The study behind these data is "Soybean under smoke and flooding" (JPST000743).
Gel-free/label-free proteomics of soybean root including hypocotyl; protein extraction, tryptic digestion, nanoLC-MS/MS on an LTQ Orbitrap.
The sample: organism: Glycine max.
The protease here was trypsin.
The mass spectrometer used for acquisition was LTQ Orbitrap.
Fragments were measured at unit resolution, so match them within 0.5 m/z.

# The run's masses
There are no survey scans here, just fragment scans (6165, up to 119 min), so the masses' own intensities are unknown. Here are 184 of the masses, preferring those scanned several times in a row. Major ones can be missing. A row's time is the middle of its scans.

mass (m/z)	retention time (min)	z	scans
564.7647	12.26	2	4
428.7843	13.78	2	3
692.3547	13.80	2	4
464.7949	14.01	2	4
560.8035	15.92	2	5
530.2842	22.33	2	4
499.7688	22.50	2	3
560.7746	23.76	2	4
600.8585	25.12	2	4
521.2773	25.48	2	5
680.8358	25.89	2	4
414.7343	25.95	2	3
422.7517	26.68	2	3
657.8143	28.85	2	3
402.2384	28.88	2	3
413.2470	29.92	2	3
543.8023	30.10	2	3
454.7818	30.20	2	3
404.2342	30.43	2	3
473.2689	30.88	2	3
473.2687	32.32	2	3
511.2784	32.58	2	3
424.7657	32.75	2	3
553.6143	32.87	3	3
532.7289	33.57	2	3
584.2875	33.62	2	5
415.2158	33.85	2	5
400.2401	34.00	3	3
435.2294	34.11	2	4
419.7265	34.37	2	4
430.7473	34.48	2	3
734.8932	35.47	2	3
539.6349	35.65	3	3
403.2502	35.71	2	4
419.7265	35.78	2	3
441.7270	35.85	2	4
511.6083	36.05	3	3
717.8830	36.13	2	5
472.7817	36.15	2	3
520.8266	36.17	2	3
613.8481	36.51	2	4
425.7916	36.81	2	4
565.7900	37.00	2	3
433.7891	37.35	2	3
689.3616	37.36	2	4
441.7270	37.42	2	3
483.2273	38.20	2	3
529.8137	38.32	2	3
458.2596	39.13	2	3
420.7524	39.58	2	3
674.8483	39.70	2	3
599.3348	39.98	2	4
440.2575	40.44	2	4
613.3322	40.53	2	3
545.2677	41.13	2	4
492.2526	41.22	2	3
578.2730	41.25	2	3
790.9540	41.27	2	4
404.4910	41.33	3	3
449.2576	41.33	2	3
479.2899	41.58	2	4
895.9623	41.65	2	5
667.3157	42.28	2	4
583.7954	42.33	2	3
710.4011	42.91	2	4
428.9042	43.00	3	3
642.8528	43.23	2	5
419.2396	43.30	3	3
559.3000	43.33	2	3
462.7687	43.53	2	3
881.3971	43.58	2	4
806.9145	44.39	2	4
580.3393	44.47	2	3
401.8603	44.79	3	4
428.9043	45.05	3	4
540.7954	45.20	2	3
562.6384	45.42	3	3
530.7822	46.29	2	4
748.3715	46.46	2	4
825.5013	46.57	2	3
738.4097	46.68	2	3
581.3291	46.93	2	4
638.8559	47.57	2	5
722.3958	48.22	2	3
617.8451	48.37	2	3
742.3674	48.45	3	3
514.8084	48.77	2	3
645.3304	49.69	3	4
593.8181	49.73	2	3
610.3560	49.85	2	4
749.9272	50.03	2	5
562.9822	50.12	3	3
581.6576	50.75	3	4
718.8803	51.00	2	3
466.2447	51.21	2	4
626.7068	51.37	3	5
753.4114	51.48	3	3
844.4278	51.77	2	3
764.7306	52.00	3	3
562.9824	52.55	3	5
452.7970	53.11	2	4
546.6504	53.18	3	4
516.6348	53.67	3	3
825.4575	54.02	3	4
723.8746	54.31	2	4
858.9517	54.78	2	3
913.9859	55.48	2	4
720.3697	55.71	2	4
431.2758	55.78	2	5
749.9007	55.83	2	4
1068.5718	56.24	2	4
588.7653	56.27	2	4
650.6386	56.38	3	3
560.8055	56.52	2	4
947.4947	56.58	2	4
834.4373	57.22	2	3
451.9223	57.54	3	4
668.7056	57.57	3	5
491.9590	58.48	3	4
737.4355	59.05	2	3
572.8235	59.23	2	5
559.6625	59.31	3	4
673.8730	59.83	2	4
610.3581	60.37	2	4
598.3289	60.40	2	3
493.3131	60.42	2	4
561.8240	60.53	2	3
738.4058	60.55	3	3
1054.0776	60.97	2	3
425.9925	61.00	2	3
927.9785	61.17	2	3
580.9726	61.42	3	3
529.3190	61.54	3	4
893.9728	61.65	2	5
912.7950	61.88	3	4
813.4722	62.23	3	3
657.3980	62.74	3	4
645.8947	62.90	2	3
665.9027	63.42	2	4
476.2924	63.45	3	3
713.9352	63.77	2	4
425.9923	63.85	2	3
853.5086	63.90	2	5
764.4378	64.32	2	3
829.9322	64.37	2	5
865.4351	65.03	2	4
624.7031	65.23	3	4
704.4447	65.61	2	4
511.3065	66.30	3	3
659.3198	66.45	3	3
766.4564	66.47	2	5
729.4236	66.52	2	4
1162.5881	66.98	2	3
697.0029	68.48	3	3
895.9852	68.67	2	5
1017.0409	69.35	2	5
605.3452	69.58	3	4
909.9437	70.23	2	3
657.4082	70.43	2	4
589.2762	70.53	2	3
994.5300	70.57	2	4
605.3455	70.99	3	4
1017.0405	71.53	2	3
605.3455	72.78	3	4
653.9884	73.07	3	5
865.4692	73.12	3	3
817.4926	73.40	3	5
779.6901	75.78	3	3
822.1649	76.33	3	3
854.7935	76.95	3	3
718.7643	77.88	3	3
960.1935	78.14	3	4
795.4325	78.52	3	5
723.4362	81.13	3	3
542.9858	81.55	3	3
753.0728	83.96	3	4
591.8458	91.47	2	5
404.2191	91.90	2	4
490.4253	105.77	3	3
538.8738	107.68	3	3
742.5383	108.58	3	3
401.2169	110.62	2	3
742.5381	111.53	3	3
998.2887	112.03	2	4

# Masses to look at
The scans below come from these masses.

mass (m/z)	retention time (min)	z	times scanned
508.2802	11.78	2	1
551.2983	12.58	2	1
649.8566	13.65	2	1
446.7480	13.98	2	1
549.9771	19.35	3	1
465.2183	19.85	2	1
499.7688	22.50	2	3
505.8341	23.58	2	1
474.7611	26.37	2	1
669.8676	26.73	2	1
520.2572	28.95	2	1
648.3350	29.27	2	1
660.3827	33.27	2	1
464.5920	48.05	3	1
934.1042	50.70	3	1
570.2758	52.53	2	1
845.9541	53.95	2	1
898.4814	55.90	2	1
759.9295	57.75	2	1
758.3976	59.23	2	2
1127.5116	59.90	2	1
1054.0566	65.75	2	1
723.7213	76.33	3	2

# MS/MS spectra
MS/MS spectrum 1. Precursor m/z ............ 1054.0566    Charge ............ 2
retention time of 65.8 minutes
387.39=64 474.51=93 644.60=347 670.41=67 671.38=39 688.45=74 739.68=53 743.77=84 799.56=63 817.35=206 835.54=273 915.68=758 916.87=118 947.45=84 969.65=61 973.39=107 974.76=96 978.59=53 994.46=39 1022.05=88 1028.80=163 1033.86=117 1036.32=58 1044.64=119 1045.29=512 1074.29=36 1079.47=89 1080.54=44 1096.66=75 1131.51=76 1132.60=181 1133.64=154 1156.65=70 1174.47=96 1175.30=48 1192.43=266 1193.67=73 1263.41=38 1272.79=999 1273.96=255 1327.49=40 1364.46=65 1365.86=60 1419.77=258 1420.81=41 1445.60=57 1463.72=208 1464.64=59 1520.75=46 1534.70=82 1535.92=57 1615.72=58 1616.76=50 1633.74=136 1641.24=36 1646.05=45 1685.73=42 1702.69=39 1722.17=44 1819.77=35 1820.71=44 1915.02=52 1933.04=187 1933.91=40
Match: TLTEQDFPFIGDVGLSVIR
How sure: confident
Peak identities: 387.39 y3 | 474.51 y4 | 644.60 y6 | 670.41 b6-H2O | 688.45 b6 | 743.77 y7 | 817.35 b7-H2O | 835.54 b7 | 915.68 y9 | 916.87 y9+i | 947.45 y17^2 | 1028.80 y10 | 1045.29 parent-H2O^2 | 1079.47 b9 | 1080.54 b9+i | 1174.47 b10-H2O | 1175.30 b10-H2O+i | 1192.43 b10 | 1272.79 y12 | 1273.96 y12+i | 1419.77 y13 | 1420.81 y13+i | 1445.60 b13-H2O | 1463.72 b13 | 1464.64 b13+i | 1520.75 b14 | 1534.70 y14 | 1615.72 b15-H2O | 1633.74 b15 | 1646.05 y15-NH3 | 1702.69 b16-H2O | 1819.77 b17 | 1820.71 b17+i | 1915.02 b18-H2O | 1933.04 b18 | 1933.91 b18+i

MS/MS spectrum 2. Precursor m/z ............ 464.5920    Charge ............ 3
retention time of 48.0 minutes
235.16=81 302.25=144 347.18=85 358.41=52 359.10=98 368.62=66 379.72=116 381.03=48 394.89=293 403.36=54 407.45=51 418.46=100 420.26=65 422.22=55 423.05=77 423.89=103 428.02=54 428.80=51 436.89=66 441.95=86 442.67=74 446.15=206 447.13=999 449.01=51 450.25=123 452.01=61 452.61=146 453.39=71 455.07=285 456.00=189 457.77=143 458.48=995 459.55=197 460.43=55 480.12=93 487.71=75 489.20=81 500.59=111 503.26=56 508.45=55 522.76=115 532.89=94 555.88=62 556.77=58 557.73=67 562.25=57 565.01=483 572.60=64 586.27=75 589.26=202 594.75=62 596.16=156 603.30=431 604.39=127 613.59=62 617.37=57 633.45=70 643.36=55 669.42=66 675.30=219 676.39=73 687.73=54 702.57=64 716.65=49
Match: AEFVDIINAATVK via the M+1 peak
How sure: confident
Peak identities: 302.25 y6^2 | 347.18 y3 | 359.10 y7^2 | 394.89 b7^2 | 447.13 b4 | 458.48 parent-H2O^3 | 489.20 y5 | 522.76 b10^2 or y10^2 | 562.25 b5 | 596.16 y11^2 | 603.30 y6 | 604.39 y6+i | 675.30 b6 | 676.39 b6+i

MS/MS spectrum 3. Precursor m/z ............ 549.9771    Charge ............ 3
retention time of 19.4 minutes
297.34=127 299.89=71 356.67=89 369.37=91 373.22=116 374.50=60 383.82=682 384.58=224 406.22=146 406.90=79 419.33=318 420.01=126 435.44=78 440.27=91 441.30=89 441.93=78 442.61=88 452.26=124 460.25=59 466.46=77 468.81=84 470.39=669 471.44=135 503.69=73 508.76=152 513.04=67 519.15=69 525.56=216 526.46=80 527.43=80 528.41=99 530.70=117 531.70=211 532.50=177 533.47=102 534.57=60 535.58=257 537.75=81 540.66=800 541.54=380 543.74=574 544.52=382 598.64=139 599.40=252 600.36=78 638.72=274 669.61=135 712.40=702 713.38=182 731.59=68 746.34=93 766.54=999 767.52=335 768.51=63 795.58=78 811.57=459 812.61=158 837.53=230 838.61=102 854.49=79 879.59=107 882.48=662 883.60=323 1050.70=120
Match: RSEPELVAPAKPTPR
How sure: confident
Peak identities: 299.89 y5^2 | 373.22 y3 or b3 | 383.82 y7^2 | 406.22 b7^2 | 419.33 y8^2 | 441.93 b8^2 | 452.26 b4-H2O or y4-H2O | 468.81 y9^2 | 470.39 y4 | 471.44 y4+i | 525.56 y10^2 | 598.64 y5 | 599.40 b5 | 600.36 b5+i | 638.72 y12^2 or b12^2 | 669.61 y6 | 712.40 b6 | 713.38 b6+i | 766.54 y7 | 767.52 y7+i | 811.57 b7 | 812.61 b7+i | 837.53 y8 | 838.61 y8+i | 882.48 b8 | 883.60 b8+i | 1050.70 b10

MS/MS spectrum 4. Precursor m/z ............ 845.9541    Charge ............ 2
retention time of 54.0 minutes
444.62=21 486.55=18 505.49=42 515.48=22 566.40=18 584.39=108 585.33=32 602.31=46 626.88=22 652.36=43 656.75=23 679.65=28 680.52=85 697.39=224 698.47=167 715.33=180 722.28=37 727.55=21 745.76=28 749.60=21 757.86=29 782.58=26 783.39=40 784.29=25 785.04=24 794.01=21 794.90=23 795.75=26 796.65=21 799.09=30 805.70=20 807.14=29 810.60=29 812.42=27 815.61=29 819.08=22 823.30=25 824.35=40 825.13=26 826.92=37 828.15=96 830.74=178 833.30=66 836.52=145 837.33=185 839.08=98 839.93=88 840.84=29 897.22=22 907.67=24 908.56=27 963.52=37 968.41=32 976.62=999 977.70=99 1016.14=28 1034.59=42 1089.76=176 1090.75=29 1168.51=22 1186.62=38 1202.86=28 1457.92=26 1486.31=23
Match: EASSNLLPLNFTGLSK
How sure: confident
Peak identities: 584.39 b6-H2O | 602.31 b6 | 652.36 y6 | 697.39 b7-H2O | 715.33 b7 | 812.42 b8 | 908.56 b9-NH3 | 976.62 y9 | 977.70 y9+i | 1089.76 y10 | 1090.75 y10+i | 1186.62 b11 | 1202.86 y11 | 1457.92 b14

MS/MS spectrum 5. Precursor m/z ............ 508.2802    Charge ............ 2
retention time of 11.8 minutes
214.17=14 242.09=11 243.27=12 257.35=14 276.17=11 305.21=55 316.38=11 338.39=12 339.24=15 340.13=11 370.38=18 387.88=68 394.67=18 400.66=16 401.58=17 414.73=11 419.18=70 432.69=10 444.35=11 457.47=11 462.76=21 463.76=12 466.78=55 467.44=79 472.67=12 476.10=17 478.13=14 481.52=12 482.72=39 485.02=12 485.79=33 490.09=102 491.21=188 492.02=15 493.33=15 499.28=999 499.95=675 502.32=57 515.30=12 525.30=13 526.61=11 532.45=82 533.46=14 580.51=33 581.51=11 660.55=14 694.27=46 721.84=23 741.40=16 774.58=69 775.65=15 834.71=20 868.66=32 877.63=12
Match: QINQLNSAK
How sure: confident
Peak identities: 305.21 y3 | 387.88 y7^2 | 419.18 y4 | 467.44 b4-NH3 | 499.28 parent-H2O^2 | 532.45 y5 | 533.46 y5+i | 580.51 b5-NH3 | 581.51 b5-NH3+i | 774.58 y7 | 775.65 y7+i

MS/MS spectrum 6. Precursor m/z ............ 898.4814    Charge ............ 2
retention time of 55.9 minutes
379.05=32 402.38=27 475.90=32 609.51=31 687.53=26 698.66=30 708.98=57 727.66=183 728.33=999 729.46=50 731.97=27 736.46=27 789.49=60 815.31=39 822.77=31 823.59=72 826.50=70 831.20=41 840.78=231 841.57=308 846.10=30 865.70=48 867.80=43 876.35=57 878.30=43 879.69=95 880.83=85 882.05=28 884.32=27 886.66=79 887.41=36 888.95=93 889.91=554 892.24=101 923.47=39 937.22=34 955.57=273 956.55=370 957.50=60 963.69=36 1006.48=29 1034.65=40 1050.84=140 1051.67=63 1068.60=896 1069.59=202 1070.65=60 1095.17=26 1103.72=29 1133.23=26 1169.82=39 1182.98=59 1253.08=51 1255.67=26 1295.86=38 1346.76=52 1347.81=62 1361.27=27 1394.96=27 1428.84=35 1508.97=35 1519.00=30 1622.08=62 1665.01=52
Match: GSNIELLLDIPNDNLR
How sure: confident
Peak identities: 402.38 y3 | 727.66 b7 | 728.33 y6 | 729.46 y6+i | 826.50 y14^2 | 840.78 b8 | 841.57 y7 | 889.91 parent-H2O^2 | 955.57 b9 | 956.55 y8 | 957.50 y8+i | 1050.84 b10-H2O | 1068.60 b10 | 1295.86 y11 | 1394.96 b13 | 1508.97 b14 | 1622.08 b15

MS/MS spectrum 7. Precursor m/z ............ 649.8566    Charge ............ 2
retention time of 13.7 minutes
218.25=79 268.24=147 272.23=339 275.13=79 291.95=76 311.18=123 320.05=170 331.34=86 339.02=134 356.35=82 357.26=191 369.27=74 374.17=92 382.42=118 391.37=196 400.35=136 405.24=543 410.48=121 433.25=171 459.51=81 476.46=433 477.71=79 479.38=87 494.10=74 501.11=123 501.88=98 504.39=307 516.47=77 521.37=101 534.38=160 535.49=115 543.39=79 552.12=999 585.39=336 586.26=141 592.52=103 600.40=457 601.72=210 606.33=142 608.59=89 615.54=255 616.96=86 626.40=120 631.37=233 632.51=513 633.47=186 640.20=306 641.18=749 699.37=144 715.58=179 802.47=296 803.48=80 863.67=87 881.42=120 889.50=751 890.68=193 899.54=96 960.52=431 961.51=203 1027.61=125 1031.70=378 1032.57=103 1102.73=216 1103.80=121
Match: PVAAASSDSIKPR
How sure: confident
Peak identities: 268.24 b3 | 272.23 y2 | 311.18 a4 | 400.35 y3 | 479.38 b6-H2O | 516.47 y10^2 | 552.12 y11^2 | 600.40 y5 | 641.18 parent-H2O^2 | 699.37 b8 | 715.58 y6 | 802.47 y7 | 803.48 y7+i | 881.42 b10-H2O | 889.50 y8 | 890.68 y8+i | 899.54 b10 | 960.52 y9 | 961.51 y9+i | 1027.61 b11 | 1031.70 y10 | 1032.57 y10+i | 1102.73 y11 | 1103.80 y11+i

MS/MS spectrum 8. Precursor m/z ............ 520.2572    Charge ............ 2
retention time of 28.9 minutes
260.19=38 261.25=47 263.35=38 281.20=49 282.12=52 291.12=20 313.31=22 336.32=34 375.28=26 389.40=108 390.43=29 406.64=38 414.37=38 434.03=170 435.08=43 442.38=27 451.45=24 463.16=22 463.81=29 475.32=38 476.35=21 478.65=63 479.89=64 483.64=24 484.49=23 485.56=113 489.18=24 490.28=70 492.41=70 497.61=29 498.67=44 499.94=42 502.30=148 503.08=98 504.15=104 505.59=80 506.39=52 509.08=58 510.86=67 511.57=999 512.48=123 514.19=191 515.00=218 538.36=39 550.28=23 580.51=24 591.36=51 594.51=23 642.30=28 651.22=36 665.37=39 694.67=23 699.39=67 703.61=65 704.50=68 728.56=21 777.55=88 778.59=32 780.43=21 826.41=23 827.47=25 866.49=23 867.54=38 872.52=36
Match: DGSDYITLR
How sure: confident
Peak identities: 260.19 b3 | 389.40 y3 | 390.43 y3+i | 502.30 y4 | 511.57 parent-H2O^2 | 651.22 b6 | 665.37 y5 | 780.43 y6 | 867.54 y7

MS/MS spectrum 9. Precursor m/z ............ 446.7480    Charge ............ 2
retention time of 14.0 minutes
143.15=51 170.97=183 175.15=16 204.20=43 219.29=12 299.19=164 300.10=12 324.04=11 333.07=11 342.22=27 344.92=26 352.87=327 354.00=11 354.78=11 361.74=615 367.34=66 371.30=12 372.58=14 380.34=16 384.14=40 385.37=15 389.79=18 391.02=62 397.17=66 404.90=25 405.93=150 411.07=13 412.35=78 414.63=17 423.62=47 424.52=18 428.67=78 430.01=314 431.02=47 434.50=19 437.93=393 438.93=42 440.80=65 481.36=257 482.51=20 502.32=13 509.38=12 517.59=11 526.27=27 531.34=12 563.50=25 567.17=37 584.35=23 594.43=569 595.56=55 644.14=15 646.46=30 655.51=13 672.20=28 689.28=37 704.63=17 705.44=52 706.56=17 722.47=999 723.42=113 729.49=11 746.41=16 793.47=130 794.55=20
Match: VAQINYGK
How sure: confident
Peak identities: 143.15 a2 | 204.20 y2 | 299.19 b3 | 361.74 y6^2 | 367.34 y3 | 412.35 b4 | 437.93 parent-H2O^2 | 481.36 y4 | 482.51 y4+i | 526.27 b5 | 594.43 y5 | 595.56 y5+i | 705.44 y6-NH3 | 706.56 y6-NH3+i | 722.47 y6 | 723.42 y6+i | 793.47 y7 | 794.55 y7+i

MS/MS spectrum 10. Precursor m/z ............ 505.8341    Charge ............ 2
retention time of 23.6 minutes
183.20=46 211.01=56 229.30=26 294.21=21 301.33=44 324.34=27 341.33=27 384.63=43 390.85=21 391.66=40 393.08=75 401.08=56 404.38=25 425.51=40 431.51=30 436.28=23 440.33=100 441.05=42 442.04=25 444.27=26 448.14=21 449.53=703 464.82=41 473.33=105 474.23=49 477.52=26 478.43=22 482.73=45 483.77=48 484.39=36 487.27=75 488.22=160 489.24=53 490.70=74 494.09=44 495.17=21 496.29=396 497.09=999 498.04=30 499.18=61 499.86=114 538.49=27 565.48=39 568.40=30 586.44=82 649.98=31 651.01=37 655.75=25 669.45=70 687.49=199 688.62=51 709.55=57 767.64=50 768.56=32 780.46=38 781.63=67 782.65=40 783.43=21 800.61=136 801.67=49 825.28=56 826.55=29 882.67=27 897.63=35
Match: IPITITKPK
How sure: confident
Peak identities: 183.20 a2 | 324.34 b3 | 440.33 y8-H2O^2 | 449.53 y8^2 | 473.33 y4 | 497.09 parent-H2O^2 | 538.49 b5 | 568.40 y5-H2O | 586.44 y5 | 669.45 y6-H2O | 687.49 y6 | 688.62 y6+i | 767.64 b7 | 768.56 b7+i | 800.61 y7 | 801.67 y7+i | 897.63 y8

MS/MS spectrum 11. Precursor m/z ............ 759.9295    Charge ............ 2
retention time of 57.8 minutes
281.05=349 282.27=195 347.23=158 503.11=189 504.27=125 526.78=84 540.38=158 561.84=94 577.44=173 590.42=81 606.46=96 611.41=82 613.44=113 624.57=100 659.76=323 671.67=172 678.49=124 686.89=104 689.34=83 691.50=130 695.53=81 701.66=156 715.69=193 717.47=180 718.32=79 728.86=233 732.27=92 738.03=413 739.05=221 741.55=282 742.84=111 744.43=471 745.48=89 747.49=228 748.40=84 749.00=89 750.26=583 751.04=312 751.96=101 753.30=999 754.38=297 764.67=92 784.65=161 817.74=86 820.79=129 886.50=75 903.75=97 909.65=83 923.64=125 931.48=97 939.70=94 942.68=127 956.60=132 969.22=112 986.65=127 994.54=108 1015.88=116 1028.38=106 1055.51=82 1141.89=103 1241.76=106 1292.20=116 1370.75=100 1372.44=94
Match: NIYLQQLLSVAEK
How sure: fairly confident
Peak identities: 347.23 y3 | 741.55 y7-H2O | 986.65 b8 | 1055.51 b9-H2O

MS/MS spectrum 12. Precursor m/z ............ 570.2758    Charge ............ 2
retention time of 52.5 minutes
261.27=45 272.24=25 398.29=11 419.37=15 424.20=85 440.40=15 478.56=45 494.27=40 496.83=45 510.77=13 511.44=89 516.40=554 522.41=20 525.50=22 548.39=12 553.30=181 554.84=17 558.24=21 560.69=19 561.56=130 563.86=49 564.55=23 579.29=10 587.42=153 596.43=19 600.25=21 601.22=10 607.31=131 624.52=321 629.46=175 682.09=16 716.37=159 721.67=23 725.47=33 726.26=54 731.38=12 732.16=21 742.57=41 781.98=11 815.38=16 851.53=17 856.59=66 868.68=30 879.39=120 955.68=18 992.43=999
Match: LPNPMYYIE
How sure: confident
Peak identities: 261.27 y2 | 424.20 y3 | 553.30 b5 | 561.56 parent-H2O^2 | 587.42 y4 | 716.37 b6 | 879.39 b7 | 992.43 b8

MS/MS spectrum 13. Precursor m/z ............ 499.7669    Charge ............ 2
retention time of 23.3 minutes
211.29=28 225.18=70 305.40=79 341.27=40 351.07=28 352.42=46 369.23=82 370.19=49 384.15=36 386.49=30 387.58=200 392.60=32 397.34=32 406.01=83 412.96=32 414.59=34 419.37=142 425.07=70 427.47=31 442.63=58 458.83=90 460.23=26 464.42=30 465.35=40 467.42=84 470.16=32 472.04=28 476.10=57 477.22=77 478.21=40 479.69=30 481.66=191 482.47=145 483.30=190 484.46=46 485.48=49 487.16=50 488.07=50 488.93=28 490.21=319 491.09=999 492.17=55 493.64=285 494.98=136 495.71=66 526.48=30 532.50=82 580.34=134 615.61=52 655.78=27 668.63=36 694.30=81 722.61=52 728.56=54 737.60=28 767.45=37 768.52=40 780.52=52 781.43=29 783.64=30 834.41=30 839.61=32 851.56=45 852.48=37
Relative to scan 5, the neutral mass is about 17.03 Da lighter. The peaks in common include scan 5's y3, y4 and y5.
Match: [Gln->pyro-Glu]-QINQLNSAK
How sure: confident
Peak identities: 225.18 b2 | 305.40 y3 | 419.37 y4 | 467.42 b4 | 491.09 parent-H2O^2 | 532.50 y5 | 580.34 b5 | 694.30 b6

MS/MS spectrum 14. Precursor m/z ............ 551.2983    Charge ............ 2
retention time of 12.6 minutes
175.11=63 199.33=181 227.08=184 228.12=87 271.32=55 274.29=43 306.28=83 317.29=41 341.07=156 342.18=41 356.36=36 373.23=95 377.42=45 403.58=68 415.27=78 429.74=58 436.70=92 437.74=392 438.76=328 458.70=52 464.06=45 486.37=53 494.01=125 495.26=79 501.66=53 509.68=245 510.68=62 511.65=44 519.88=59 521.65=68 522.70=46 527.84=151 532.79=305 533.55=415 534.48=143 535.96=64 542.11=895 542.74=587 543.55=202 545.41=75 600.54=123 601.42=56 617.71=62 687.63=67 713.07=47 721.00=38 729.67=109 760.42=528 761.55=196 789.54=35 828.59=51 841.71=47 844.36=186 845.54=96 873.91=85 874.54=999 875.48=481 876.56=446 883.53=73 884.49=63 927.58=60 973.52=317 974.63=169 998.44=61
Match: KEDEVQVVR
How sure: confident
Peak identities: 175.11 y1 | 274.29 y2 | 373.23 b3 | 542.11 parent-H2O^2 | 600.54 y5 | 729.67 y6 or b6 | 828.59 b7 | 844.36 y7 | 845.54 y7+i | 927.58 b8 | 973.52 y8 | 974.63 y8+i

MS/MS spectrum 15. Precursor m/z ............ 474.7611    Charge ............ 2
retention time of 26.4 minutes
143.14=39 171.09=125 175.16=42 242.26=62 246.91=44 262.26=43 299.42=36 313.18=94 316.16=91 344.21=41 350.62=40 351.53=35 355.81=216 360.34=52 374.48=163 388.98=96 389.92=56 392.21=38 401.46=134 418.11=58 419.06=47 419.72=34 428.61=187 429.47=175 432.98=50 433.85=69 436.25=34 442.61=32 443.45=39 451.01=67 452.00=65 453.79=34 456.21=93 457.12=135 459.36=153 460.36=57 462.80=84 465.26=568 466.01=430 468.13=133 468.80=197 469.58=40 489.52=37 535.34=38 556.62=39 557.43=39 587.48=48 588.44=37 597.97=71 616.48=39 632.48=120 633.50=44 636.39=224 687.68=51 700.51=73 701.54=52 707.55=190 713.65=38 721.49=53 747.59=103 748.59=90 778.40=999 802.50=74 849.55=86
Match: VAAAFNLDK
How sure: fairly confident
Peak identities: 143.14 a2 | 171.09 b2 | 242.26 b3 | 262.26 y2 | 313.18 b4 | 557.43 b6-NH3 | 636.39 y5 | 707.55 y6 | 778.40 y7 | 802.50 b8 | 849.55 y8

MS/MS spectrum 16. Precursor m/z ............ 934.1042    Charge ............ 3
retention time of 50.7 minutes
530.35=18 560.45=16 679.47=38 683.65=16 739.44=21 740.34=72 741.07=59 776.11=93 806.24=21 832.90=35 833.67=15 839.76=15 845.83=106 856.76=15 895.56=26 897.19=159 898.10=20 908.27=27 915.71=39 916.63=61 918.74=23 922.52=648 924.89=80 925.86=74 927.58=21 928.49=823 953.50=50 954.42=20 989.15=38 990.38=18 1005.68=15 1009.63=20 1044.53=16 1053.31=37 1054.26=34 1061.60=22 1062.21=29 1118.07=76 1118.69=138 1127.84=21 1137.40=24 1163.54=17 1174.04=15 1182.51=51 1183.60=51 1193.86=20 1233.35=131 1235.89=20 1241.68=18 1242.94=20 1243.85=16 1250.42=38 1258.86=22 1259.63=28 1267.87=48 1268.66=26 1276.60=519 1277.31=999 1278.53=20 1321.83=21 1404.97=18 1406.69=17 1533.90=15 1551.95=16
Match: TFSTEEEAIELANDTHYGLGSAVMSK
How sure: confident
Peak identities: 740.34 y14^2 | 776.11 y15^2 or b14^2 | 806.24 b7-H2O | 845.83 y24-NH3^3 or y24-H2O^3 | 897.19 y17^2 | 953.50 y18^2 | 989.15 y19^2 | 1061.60 b19^2 | 1118.07 y21^2 | 1137.40 b10 | 1182.51 y22^2 | 1233.35 y23^2 or y12-NH3 | 1276.60 y24^2

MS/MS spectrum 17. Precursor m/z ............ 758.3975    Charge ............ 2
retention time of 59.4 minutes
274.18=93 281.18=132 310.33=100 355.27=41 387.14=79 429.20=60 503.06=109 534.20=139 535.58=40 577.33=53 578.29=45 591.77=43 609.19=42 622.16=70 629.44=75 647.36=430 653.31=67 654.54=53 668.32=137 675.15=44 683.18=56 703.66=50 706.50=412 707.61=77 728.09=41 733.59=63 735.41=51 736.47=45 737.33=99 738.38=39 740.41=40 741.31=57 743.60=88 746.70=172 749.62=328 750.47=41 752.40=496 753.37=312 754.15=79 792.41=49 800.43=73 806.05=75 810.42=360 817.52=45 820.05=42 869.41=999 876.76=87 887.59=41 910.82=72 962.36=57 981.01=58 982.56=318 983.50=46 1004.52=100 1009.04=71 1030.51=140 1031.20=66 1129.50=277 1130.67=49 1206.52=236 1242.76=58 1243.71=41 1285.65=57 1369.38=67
Match: SWLFIYPEGIYK
How sure: tentative
Not ruled out: SWLFIYPEGLYK (tentative)
Peak identities under the best match: 274.18 b2 | 310.33 y2 | 387.14 b3 | 534.20 b4 | 609.19 y5 | 629.44 b5-H2O | 647.36 b5 | 706.50 y6 | 707.61 y6+i | 749.62 parent-H2O^2 | 792.41 b6-H2O | 810.42 b6 | 869.41 y7 | 982.56 y8 | 983.50 y8+i | 1129.50 y9 | 1130.67 y9+i | 1206.52 b10 | 1242.76 y10 | 1243.71 y10+i

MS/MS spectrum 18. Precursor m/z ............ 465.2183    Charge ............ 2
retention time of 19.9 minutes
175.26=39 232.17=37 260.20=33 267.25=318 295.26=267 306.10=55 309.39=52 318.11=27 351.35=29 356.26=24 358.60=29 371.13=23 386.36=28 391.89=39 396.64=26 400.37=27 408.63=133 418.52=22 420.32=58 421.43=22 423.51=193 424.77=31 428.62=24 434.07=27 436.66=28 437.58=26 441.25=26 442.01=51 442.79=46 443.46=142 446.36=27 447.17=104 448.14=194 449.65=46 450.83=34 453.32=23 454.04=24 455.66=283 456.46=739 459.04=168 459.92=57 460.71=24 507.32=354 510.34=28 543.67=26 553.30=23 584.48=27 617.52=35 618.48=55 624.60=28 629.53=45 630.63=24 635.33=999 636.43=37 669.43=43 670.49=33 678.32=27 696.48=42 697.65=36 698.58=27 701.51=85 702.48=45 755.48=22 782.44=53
Match: FFQSNMR
How sure: confident
Peak identities: 175.26 y1 | 267.25 a2 | 295.26 b2 | 420.32 y3 | 421.43 y3+i | 456.46 parent-H2O^2 | 507.32 y4 | 510.34 b4 | 635.33 y5 | 636.43 y5+i | 755.48 b6 | 782.44 y6

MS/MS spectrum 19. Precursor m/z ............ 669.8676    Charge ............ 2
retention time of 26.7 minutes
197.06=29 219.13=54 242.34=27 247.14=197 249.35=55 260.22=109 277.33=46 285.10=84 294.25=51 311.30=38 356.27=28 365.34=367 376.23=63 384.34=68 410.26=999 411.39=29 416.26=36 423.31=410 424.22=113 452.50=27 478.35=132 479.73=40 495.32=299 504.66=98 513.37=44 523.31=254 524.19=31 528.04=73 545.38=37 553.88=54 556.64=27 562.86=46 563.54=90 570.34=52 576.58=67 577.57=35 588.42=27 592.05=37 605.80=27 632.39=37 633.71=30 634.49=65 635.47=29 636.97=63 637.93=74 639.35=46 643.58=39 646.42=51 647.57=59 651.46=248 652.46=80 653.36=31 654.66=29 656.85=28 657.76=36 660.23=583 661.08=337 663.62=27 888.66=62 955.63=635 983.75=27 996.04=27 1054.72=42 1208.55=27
Match: GQVVPGYGHGVLR
How sure: fairly confident
Peak identities: 285.10 b3 | 356.27 a4 | 384.34 b4 | 478.35 y9^2 | 563.54 y5-H2O | 955.63 y9 | 1054.72 y10

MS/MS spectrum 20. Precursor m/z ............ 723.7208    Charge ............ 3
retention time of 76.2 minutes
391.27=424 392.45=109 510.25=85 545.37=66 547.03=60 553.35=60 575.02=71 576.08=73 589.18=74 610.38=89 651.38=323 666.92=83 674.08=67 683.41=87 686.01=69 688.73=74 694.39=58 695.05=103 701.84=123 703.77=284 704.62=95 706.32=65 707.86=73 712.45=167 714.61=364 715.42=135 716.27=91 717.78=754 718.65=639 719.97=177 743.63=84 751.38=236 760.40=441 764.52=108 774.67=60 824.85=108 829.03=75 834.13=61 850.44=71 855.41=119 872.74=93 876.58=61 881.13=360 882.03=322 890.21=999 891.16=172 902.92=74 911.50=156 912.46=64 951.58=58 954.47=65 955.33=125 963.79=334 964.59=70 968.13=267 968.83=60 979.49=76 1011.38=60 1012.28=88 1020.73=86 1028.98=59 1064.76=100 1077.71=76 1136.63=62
Match: NGLHVGTPTDLNWLFIFPK
How sure: confident
Peak identities: 391.27 y3 | 392.45 y3+i | 553.35 b11^2 | 610.38 b12^2 | 651.38 y5 | 666.92 y17^3 | 703.77 b13^2 | 717.78 parent-H2O^3 | 764.52 y6 | 881.13 b16-H2O^2 | 890.21 b16^2 | 963.79 b17^2 | 1012.28 b18^2 | 1064.76 y8

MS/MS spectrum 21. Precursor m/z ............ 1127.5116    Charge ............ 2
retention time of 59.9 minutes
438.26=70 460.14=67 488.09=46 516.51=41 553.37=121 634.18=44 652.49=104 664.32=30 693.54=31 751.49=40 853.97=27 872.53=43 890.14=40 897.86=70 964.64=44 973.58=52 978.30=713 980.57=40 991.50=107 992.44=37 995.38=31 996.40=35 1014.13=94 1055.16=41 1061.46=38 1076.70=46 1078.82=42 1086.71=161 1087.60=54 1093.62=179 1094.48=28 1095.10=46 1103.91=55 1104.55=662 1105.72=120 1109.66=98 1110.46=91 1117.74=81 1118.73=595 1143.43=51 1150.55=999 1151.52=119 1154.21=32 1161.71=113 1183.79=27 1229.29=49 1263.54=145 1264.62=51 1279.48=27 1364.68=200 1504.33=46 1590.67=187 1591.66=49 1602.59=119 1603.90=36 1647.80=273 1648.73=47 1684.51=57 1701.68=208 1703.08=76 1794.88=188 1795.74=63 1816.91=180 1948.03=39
Match: IWC[Carbamidomethyl]FGPETLGPNMVVDMC[Carbamidomethyl]K
How sure: confident
Peak identities: 438.26 y3 | 460.14 b3 | 553.37 y4 | 634.18 y5-H2O | 652.49 y5 | 664.32 b5 | 751.49 y6 | 872.53 b7-H2O | 973.58 b8-H2O | 978.30 y17^2 | 991.50 b8 | 992.44 b8+i | 996.40 y8 | 1086.71 b9-H2O | 1087.60 b9-H2O+i | 1093.62 y9 | 1094.48 y9+i | 1104.55 b9 | 1105.72 b9+i | 1118.73 parent-H2O^2 | 1143.43 b10-H2O | 1150.55 y10 | 1151.52 y10+i | 1161.71 b10 | 1263.54 y11 | 1264.62 y11+i | 1364.68 y12 | 1590.67 y14 | 1591.66 y14+i | 1602.59 b14 | 1647.80 y15 | 1648.73 y15+i | 1701.68 b15 | 1794.88 y16 | 1795.74 y16+i | 1816.91 b16 | 1948.03 b17

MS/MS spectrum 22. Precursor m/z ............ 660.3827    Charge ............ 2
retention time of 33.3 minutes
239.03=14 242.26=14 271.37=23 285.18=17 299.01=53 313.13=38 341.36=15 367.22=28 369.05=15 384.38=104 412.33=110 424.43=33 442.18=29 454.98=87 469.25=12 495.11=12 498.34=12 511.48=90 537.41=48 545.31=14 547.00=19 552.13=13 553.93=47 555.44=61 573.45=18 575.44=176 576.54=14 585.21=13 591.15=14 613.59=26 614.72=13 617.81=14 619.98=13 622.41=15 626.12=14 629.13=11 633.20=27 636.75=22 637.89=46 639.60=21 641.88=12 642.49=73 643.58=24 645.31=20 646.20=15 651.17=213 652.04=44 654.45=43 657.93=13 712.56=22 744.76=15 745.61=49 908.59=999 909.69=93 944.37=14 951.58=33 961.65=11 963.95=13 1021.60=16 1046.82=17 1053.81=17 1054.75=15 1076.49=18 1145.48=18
Match: VAGAIPVHPGFVR
How sure: confident
Peak identities: 271.37 a4 | 384.38 a5 | 412.33 b5 | 454.98 y8^2 | 511.48 y9^2 | 575.44 y5 | 576.54 y5+i | 651.17 parent-H2O^2 | 712.56 y6 | 745.61 b8 | 908.59 y8 | 909.69 y8+i

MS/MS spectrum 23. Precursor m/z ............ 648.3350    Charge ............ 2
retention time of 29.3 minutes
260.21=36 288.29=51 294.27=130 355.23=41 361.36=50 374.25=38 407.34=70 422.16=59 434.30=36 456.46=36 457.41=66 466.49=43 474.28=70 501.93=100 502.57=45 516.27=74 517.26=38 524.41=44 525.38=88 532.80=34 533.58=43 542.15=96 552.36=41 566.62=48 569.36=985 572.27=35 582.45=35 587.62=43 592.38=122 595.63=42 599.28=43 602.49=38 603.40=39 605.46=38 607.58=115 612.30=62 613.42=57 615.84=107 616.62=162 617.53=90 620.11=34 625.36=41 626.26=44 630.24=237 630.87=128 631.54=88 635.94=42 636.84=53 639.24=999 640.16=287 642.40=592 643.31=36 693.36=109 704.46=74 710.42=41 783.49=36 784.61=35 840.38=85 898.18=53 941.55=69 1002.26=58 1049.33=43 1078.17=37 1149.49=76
Match: GTPVTFTPYNAK
How sure: confident
Peak identities: 355.23 b4 | 456.46 b5 | 569.36 y10^2 | 592.38 y5 | 603.40 b6 | 639.24 parent-H2O^2 | 693.36 y6 | 704.46 b7 | 783.49 b8-H2O | 840.38 y7 | 941.55 y8 | 1149.49 b11

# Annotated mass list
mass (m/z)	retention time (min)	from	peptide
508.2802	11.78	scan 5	QINQLNSAK
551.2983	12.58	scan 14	KEDEVQVVR
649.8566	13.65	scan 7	PVAAASSDSIKPR
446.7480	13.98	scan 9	VAQINYGK
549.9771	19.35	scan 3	RSEPELVAPAKPTPR
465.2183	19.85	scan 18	FFQSNMR
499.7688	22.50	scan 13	[Gln->pyro-Glu]-QINQLNSAK
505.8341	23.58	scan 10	IPITITKPK
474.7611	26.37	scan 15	VAAAFNLDK
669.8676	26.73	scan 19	GQVVPGYGHGVLR
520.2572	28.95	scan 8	DGSDYITLR
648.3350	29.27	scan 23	GTPVTFTPYNAK
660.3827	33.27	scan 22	VAGAIPVHPGFVR
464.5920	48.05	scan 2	AEFVDIINAATVK via the M+1 peak
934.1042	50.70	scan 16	TFSTEEEAIELANDTHYGLGSAVMSK
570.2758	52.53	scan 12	LPNPMYYIE
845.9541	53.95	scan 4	EASSNLLPLNFTGLSK
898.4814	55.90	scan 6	GSNIELLLDIPNDNLR
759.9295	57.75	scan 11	NIYLQQLLSVAEK
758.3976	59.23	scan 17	SWLFIYPEGIYK (I or L uncertain)
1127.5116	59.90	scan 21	IWC[Carbamidomethyl]FGPETLGPNMVVDMC[Carbamidomethyl]K
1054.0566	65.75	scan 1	TLTEQDFPFIGDVGLSVIR
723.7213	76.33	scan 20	NGLHVGTPTDLNWLFIFPK